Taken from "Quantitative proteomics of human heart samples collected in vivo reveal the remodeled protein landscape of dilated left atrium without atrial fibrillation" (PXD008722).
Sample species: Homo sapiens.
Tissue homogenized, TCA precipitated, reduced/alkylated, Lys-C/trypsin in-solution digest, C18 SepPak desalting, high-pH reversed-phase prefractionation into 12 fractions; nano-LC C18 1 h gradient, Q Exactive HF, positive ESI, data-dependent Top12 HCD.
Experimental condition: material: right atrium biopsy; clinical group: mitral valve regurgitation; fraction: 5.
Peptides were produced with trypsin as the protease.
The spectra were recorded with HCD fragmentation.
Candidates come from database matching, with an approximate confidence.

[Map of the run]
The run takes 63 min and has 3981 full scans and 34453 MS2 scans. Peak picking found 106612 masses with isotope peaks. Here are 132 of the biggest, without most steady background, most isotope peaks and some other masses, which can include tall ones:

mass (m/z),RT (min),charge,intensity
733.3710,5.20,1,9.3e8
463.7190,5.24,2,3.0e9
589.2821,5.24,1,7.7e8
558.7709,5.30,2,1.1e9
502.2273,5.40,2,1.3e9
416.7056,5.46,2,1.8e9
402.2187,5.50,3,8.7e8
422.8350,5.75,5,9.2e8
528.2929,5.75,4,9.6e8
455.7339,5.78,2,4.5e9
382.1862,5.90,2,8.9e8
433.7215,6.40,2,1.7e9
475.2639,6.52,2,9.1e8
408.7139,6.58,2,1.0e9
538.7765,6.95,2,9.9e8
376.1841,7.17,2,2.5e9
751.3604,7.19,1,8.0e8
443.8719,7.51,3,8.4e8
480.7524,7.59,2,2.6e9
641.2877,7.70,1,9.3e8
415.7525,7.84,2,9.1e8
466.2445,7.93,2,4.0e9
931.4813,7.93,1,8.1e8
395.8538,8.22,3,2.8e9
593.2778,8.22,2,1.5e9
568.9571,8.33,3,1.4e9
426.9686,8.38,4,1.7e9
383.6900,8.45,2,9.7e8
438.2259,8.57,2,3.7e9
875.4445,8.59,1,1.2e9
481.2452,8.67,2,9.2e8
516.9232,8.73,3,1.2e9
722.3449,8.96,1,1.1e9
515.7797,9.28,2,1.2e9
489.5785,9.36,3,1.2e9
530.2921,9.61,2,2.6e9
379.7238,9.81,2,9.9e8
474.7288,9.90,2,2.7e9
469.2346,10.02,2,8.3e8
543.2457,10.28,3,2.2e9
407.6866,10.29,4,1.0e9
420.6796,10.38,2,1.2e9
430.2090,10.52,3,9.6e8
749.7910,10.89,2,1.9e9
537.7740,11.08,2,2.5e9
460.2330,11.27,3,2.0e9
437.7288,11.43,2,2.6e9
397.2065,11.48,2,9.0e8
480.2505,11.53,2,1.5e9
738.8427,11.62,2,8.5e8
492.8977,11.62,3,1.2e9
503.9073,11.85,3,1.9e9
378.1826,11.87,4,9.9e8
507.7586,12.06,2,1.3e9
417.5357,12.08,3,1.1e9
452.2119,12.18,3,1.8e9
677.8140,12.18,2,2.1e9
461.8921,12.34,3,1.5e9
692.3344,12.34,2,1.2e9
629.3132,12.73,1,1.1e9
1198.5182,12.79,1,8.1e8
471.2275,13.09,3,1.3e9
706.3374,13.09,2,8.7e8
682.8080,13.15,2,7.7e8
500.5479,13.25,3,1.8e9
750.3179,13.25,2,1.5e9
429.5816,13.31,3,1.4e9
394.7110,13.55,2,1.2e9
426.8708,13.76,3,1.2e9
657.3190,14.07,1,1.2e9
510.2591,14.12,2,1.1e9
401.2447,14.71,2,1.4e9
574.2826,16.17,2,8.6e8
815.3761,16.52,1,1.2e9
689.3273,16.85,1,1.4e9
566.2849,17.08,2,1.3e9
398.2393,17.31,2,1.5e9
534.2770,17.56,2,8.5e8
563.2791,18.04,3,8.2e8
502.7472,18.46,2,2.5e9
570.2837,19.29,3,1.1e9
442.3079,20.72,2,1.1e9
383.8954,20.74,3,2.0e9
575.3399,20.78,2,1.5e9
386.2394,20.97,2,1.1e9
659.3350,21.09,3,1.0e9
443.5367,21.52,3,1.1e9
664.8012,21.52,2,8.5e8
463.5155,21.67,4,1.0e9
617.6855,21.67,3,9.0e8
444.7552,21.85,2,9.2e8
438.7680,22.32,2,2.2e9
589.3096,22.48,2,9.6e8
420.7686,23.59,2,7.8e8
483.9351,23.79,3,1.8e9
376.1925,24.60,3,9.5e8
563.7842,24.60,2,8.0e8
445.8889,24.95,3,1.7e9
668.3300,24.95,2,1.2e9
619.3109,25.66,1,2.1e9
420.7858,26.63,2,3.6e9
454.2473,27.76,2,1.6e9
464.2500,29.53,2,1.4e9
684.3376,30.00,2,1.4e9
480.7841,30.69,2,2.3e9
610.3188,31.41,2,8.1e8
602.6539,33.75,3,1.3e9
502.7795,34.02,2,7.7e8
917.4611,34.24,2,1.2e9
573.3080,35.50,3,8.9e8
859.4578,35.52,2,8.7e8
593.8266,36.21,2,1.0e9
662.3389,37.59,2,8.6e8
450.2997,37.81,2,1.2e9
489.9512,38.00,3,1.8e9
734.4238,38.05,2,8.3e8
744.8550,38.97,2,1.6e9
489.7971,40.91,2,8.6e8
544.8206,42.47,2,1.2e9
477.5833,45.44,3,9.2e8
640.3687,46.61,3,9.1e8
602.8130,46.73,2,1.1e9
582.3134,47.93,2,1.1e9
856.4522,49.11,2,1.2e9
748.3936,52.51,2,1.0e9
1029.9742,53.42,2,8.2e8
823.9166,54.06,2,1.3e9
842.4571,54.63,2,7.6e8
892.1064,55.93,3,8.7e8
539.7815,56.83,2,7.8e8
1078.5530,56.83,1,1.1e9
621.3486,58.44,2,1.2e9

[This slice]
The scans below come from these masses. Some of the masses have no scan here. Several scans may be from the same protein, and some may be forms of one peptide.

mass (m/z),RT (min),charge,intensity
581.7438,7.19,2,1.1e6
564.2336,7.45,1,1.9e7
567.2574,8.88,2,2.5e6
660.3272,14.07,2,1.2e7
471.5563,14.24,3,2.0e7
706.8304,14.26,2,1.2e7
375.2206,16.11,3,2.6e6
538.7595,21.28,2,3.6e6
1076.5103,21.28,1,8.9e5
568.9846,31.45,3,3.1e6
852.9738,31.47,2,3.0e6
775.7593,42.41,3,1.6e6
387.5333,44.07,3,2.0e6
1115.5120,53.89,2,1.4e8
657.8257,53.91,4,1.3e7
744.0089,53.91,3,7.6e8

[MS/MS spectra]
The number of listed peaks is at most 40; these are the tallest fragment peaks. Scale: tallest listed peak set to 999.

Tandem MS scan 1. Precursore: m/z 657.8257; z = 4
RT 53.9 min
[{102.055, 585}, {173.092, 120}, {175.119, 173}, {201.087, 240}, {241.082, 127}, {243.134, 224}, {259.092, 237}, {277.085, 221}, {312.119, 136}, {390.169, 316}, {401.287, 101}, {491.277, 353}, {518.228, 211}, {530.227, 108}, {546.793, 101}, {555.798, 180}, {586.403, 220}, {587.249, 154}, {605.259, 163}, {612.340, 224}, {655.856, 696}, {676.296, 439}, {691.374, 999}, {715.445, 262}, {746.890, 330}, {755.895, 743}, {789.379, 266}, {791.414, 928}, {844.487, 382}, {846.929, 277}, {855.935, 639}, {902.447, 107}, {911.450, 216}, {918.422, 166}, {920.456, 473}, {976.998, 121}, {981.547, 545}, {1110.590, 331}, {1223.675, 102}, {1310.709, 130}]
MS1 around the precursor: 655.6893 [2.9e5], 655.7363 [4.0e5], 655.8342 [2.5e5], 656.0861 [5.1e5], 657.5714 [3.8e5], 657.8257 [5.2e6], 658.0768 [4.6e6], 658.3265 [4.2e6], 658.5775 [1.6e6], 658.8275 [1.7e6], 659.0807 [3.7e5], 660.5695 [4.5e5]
Ranking:
* M[Oxidation]ELQSALEEAEASLEHEEGKILR [99%]
Protein: Myosin-7 (MYH7, P12883)
Fragment ions: 102.055: imm E; 173.092: EA-28 internal; 175.119: y1; 201.087: EA internal; 241.082: EE-18 internal; 243.134: EL internal; 259.092: EE internal; 277.085: b2; 390.169: b3; 401.287: y3; 491.277: y8^2; 518.228: b4; 546.793: y9-18^2; 555.798: y9^2; 586.403: y5; 587.249: b5-18; 605.259: b5; 612.340: y10^2; 655.856: y11^2; 676.296: b6; 691.374: y12^2; 715.445: y6; 746.890: y13-18^2; 755.895: y13^2; 789.379: b7; 791.414: y14^2; 844.487: y7; 846.929: y15-18^2; 855.935: y15^2; 911.450: y16-18^2; 918.422: b8; 920.456: y16^2; 976.998: y17^2; 981.547: y8; 1110.590: y9; 1223.675: y10; 1310.709: y11

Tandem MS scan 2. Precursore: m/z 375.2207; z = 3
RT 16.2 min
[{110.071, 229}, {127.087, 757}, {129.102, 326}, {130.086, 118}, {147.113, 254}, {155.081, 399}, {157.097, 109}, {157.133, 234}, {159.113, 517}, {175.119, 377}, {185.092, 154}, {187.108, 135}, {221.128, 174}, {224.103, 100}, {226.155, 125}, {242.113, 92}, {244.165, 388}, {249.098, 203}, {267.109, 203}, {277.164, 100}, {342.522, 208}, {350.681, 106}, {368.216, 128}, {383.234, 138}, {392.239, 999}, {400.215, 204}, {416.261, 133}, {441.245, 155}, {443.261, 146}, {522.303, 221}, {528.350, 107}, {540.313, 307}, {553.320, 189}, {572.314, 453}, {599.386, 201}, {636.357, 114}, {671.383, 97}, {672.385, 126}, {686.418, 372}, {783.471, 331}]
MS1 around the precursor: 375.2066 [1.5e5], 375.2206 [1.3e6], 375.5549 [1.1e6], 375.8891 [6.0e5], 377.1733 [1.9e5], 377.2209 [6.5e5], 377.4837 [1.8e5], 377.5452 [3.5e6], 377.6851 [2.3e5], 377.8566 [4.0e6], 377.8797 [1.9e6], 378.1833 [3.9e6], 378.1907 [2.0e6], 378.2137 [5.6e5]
Ranking:
* GPSVPSAGKVPK [99%]
Protein: Unconventional myosin-XVIIIb (MYO18B, Q8IUG5)
Fragment ions: 127.087: a2; 129.102: y1-18; 130.086: y1-17; 147.113: y1; 155.081: b2; 157.097: PS-28 internal; 159.113: SV-28 internal; 185.092: PS internal; 187.108: SV internal; 224.103: b3-18; 226.155: y2-18; 242.113: b3; 244.165: y2; 383.234: y8-18^2; 392.239: y8^2; 441.245: PSAGK internal; 528.350: y5; 540.313: PSAGKV internal; 599.386: y6; 686.418: y7; 783.471: y8

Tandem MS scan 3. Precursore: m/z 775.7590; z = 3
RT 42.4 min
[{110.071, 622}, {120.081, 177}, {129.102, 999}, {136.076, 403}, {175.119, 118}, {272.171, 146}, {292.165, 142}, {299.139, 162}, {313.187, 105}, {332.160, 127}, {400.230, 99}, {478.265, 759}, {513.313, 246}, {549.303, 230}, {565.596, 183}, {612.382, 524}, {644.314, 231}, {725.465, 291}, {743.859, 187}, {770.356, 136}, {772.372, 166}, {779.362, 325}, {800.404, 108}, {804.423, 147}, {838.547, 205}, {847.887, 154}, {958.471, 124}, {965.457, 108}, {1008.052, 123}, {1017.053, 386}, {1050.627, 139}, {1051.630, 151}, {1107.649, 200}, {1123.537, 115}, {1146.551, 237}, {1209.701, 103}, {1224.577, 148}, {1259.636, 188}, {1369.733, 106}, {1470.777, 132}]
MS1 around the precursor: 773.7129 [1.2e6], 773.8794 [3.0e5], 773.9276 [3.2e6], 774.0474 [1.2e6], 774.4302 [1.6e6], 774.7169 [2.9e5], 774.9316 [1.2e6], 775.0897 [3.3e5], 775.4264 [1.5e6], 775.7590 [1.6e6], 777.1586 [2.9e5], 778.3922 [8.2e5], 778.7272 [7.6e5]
Ranking:
* YKAQLLHTC[Carbamidomethyl]TGPDLIVLQPR with an M+2 precursor [70%]
* YKAQ[Deamidated]LLHTC[Carbamidomethyl]TGPDLIVLQPR with an M+1 precursor [25%]
The 1 Da shift has two readings: isotope or deamidation.
Protein: Unconventional myosin-XVIIIb (MYO18B, Q8IUG5)
Fragment ions under the best match: 110.071: imm H; 136.076: imm Y; 175.119: y1; 272.171: y2; 292.165: b2; 313.187: AQL internal; 400.230: y3; 478.265: b8^2; 513.313: y4; 612.382: y5; 725.465: y6; 838.547: y7; 1050.627: y9; 1051.630: y9 13C; 1107.649: y10

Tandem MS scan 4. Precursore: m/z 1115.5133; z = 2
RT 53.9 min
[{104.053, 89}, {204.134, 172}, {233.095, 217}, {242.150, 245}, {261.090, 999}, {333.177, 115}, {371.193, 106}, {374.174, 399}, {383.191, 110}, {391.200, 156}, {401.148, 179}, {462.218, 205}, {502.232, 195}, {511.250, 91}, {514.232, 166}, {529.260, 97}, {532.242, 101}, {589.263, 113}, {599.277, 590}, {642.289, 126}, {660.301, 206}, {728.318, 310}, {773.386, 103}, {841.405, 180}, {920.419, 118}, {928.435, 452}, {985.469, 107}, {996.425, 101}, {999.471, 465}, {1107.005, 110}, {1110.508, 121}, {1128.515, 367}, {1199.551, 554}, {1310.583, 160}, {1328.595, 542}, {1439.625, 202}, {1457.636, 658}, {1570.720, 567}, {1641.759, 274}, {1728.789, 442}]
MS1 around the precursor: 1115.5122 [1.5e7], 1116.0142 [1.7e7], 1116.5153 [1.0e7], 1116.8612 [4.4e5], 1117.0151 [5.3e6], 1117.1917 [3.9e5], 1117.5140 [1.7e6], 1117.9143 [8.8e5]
Ranking:
* MELQSALEEAEASLEHEEGK [99%]
Protein: Myosin-7 (MYH7, P12883)
Fragment ions: 104.053: imm M; 204.134: y2; 233.095: a2; 242.150: LQ internal; 261.090: b2; 333.177: y3; 371.193: ELQ internal; 374.174: b3; 462.218: y4; 502.232: b4; 589.263: b5; 599.277: y5; 642.289: b6-18; 660.301: b6; 728.318: y6; 773.386: b7; 841.405: y7; 920.419: y17-17^2; 928.435: y8; 985.469: y18^2; 999.471: y9; 1107.005: precursor-17^2; 1110.508: y10-18; 1128.515: y10; 1199.551: y11; 1310.583: y12-18; 1328.595: y12; 1439.625: y13-18; 1457.636: y13; 1570.720: y14; 1641.759: y15; 1728.789: y16

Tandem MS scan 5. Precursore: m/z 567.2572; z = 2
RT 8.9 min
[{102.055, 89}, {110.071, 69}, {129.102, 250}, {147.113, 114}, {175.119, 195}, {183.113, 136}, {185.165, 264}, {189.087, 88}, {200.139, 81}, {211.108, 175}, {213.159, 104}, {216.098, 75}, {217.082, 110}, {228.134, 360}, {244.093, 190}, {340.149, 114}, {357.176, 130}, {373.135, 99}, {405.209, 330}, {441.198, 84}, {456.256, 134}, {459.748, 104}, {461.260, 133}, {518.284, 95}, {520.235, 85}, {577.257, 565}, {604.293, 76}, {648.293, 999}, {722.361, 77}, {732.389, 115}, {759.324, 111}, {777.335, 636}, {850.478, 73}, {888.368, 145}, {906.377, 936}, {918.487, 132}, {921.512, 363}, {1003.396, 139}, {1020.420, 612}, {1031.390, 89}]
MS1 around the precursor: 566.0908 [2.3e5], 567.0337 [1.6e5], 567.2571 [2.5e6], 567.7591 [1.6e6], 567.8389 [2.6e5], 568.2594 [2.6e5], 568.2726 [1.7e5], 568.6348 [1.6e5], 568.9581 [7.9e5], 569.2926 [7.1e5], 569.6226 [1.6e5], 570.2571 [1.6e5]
Ranking:
* INEEAGDTER [99%]
Protein: Unconventional myosin-XVIIIb (MYO18B, Q8IUG5)
Fragment ions: 102.055: imm E; 175.119: y1; 189.087: DT-28 internal; 200.139: a2; 211.108: b2-17; 216.098: NE-28 internal; 217.082: DT internal; 228.134: b2; 244.093: NE internal; 340.149: b3-17; 357.176: b3; 373.135: NEE internal; 405.209: y3; 520.235: y4; 577.257: y5; 648.293: y6; 759.324: y7-18; 777.335: y7; 888.368: y8-18; 906.377: y8; 1003.396: y9-17; 1020.420: y9

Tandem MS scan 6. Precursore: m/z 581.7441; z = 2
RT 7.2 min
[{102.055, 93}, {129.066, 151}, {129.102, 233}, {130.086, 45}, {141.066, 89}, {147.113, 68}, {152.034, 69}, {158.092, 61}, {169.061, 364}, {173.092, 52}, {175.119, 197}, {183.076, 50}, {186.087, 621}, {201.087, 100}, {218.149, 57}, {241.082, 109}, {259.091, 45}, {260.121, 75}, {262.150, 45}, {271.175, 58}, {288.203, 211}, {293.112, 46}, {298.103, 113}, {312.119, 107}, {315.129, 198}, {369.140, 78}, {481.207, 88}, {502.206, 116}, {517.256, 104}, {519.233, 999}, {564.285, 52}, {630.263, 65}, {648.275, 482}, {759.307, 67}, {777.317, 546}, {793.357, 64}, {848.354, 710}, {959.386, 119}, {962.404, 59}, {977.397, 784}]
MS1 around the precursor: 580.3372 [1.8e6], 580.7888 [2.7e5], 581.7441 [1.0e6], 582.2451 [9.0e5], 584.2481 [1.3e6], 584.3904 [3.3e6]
Ranking:
* GQEAEEPC[Carbamidomethyl]SR [99%]
Protein: Unconventional myosin-XVIIIb (MYO18B, Q8IUG5)
Fragment ions: 102.055: imm E; 158.092: a2; 169.061: b2-17; 173.092: EA-28 internal; 175.119: y1; 183.076: EA-18 internal; 186.087: b2; 201.087: EA internal; 241.082: EE-18 internal; 259.091: EE internal; 262.150: y2; 298.103: b3-17; 315.129: b3; 369.140: b4-17; 502.206: y4-17; 519.233: y4; 630.263: y5-18; 648.275: y5; 759.307: y6-18; 777.317: y6; 848.354: y7; 959.386: y8-18; 977.397: y8

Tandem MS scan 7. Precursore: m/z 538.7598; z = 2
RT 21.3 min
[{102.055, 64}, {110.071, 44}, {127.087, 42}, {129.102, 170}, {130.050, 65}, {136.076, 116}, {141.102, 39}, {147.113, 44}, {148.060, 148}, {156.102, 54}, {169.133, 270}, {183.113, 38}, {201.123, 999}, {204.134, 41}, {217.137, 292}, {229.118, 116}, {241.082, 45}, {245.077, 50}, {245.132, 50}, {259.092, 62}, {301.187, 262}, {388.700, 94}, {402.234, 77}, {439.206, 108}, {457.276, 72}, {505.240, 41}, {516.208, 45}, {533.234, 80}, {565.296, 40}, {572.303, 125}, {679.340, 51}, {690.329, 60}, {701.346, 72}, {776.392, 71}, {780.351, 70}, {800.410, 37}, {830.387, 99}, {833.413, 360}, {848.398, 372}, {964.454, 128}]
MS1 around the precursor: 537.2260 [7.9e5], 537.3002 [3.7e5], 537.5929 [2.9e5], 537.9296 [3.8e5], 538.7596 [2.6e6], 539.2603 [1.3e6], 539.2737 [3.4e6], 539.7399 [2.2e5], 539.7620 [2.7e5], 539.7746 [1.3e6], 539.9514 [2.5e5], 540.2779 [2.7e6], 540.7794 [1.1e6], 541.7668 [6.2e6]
Ranking:
* DIGTKGLN[Deamidated]EE [98%]
Protein: Myosin-7 (MYH7, P12883)
Fragment ions: 102.055: imm E; 130.050: y1-18; 148.060: y1; 201.123: a2; 229.118: b2; 245.077: N[Deamidated]E internal; 259.092: y2-18; 572.303: b6; 690.329: y6; 800.410: b8; 830.387: y8-18; 848.398: y8

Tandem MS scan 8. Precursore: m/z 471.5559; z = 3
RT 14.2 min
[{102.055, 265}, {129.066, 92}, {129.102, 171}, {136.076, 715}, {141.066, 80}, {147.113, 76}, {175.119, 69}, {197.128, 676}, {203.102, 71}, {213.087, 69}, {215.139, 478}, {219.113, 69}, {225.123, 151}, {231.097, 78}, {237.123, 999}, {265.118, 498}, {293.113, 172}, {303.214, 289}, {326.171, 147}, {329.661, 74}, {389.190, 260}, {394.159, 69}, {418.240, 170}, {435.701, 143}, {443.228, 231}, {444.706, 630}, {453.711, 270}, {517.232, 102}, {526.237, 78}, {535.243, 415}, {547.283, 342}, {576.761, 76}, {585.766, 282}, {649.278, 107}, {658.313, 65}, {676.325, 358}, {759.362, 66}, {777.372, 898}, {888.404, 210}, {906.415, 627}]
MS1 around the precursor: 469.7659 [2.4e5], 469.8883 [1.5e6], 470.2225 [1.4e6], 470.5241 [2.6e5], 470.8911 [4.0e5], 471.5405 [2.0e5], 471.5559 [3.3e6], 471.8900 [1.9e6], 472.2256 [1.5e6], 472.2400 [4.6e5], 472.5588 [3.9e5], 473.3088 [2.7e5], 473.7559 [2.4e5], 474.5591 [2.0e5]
Ranking:
* ELTYQ[Deamidated]TEEDRK [99%]
Protein: Myosin-7 (MYH7, P12883) (or a close relative)
Fragment ions: 102.055: a1; 129.102: y1-18; 136.076: imm Y; 147.113: y1; 203.102: Q[Deamidated]T-28 internal; 213.087: Q[Deamidated]T-18 internal; 215.139: a2; 225.123: b2-18; 231.097: Q[Deamidated]T internal; 237.123: TY-28 internal; 265.118: TY internal; 293.113: YQ[Deamidated] internal; 303.214: y2; 326.171: b3-18; 329.661: y5-18^2; 389.190: y6^2; 394.159: TYQ[Deamidated] internal; 418.240: y3; 444.706: y7-18^2; 453.711: y7^2; 526.237: y8-18^2; 535.243: y8^2; 547.283: y4; 576.761: y9-18^2; 585.766: y9^2; 658.313: y5-18; 676.325: y5; 759.362: y6-18; 777.372: y6; 888.404: y7-18; 906.415: y7

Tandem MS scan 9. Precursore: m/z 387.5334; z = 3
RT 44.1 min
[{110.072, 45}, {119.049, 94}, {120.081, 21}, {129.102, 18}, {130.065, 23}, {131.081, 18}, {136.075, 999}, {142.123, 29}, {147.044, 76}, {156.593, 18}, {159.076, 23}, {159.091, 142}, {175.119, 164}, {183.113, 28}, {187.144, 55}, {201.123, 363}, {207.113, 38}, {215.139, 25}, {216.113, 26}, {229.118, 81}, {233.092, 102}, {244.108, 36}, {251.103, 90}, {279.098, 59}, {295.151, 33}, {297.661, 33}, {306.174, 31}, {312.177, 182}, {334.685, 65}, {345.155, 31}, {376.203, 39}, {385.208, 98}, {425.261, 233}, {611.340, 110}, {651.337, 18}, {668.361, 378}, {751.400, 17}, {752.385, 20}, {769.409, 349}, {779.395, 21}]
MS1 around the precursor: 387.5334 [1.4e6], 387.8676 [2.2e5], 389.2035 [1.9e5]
Ranking:
* YDLTGWLHR [99%]
Protein: Unconventional myosin-XVIIIb (MYO18B, Q8IUG5)
Fragment ions: 110.072: imm H; 131.081: TG-28 internal; 136.075: imm Y; 156.593: y2^2; 159.076: TG internal; 159.091: imm W; 175.119: y1; 187.144: LT-28 internal; 201.123: DL-28 internal; 215.139: LT internal; 216.113: GW-28 internal; 229.118: DL internal; 244.108: GW internal; 251.103: a2; 279.098: b2; 295.151: y2-17; 297.661: y4-17^2; 306.174: y4^2; 312.177: y2; 334.685: y5^2; 345.155: TGW internal; 376.203: y6-18^2; 385.208: y6^2; 425.261: y3; 611.340: y4; 651.337: y5-17; 668.361: y5; 751.400: y6-18; 752.385: y6-17; 769.409: y6

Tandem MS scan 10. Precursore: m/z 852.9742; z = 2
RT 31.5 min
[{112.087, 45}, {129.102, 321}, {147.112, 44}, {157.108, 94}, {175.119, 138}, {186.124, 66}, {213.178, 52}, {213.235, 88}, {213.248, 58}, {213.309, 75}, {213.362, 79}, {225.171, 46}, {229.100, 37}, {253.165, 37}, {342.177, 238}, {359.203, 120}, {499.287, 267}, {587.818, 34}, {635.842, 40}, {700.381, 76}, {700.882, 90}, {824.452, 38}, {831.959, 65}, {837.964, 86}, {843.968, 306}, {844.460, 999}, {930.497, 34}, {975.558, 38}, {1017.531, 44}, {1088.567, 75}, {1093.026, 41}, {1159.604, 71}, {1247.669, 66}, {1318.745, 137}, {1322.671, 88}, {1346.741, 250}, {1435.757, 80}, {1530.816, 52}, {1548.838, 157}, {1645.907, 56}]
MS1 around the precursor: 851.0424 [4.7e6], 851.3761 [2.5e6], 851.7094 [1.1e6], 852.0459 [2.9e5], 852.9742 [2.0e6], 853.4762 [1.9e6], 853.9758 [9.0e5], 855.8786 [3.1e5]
Ranking:
* RLIYAASSLQSGVPSR [99%]
Protein: Immunoglobulin kappa variable 1-17 (IGKV1-17, P01599)
Fragment ions: 112.087: imm R-17; 157.108: y1-18; 175.119: y1; 253.165: b2-17; 342.177: y3-17; 359.203: y3; 843.968: precursor-18^2; 844.460: precursor-17^2; 930.497: y9; 975.558: b9; 1017.531: y10; 1088.567: y11; 1159.604: y12; 1247.669: b12; 1318.745: a13; 1322.671: y13; 1346.741: b13; 1435.757: y14; 1530.816: b15; 1548.838: y15

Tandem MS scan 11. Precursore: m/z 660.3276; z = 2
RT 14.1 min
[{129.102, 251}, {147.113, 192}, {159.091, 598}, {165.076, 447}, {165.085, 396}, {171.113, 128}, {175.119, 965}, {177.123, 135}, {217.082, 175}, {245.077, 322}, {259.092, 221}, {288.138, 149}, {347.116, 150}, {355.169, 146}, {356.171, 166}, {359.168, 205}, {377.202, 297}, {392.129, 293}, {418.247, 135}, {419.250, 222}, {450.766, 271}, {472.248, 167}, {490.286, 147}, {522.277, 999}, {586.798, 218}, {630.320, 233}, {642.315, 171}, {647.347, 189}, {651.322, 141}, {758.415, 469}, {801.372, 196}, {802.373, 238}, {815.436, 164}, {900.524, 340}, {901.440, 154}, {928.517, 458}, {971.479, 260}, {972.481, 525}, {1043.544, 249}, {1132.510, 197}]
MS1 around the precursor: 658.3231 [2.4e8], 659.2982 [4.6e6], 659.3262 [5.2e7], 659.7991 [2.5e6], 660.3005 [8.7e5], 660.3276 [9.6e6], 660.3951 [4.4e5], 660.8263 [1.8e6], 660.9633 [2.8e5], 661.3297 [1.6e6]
Against scan 7, this peptide measures about 243.14 Da heavier. Moved by the same mass: that scan's b2 to 472.248 (b4 here), b6 to 815.436 (b8 here), b8 to 1043.544 (b10 here).
Ranking:
* SRDIGTKGLN[Deamidated]EE [99%]
Protein: Myosin-7 (MYH7, P12883)
Fragment ions: 259.092: y2-18; 359.168: b3; 392.129: y3; 472.248: b4; 522.277: b10^2; 586.798: b11^2; 630.320: b6; 651.322: precursor-18^2; 758.415: b7; 815.436: b8; 900.524: a9; 928.517: b9; 1043.544: b10

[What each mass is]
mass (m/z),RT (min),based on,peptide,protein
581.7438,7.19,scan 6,GQEAEEPC[Carbamidomethyl]SR,MYO18B
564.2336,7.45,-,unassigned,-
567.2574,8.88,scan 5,INEEAGDTER,MYO18B
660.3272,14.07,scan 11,SRDIGTKGLN[Deamidated]EE,MYH7
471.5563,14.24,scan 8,ELTYQ[Deamidated]TEEDRK,MYH7 (or a close relative)
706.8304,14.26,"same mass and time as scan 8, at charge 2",ELTYQ[Deamidated]TEEDRK,MYH7 (or a close relative)
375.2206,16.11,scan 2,GPSVPSAGKVPK,MYO18B
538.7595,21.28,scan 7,DIGTKGLN[Deamidated]EE,MYH7
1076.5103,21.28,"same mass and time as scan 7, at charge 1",DIGTKGLN[Deamidated]EE,MYH7
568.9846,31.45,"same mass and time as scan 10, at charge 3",RLIYAASSLQSGVPSR,IGKV1-17
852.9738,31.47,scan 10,RLIYAASSLQSGVPSR,IGKV1-17
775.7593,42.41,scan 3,YKAQLLHTC[Carbamidomethyl]TGPDLIVLQPR with an M+2 precursor (uncertain),MYO18B
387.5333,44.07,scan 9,YDLTGWLHR,MYO18B
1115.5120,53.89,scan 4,MELQSALEEAEASLEHEEGK,MYH7
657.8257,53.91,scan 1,M[Oxidation]ELQSALEEAEASLEHEEGKILR,MYH7
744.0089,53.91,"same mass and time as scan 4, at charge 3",MELQSALEEAEASLEHEEGK,MYH7

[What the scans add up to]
- Scans 1, 4, 7, 8 and 11: 5 peptides of Myosin-7 (MYH7, P12883). These scans cover residues 1538-1560, 1849-1859 and 1924-1935 of its 1935 residues. 1 of the peptides could also come from a close relative.
- Scans 2, 3, 5, 6 and 9: 5 peptides of Unconventional myosin-XVIIIb (MYO18B, Q8IUG5). These scans cover residues 442-451, 595-626, 1096-1104 and 2158-2167 of its 2567 residues.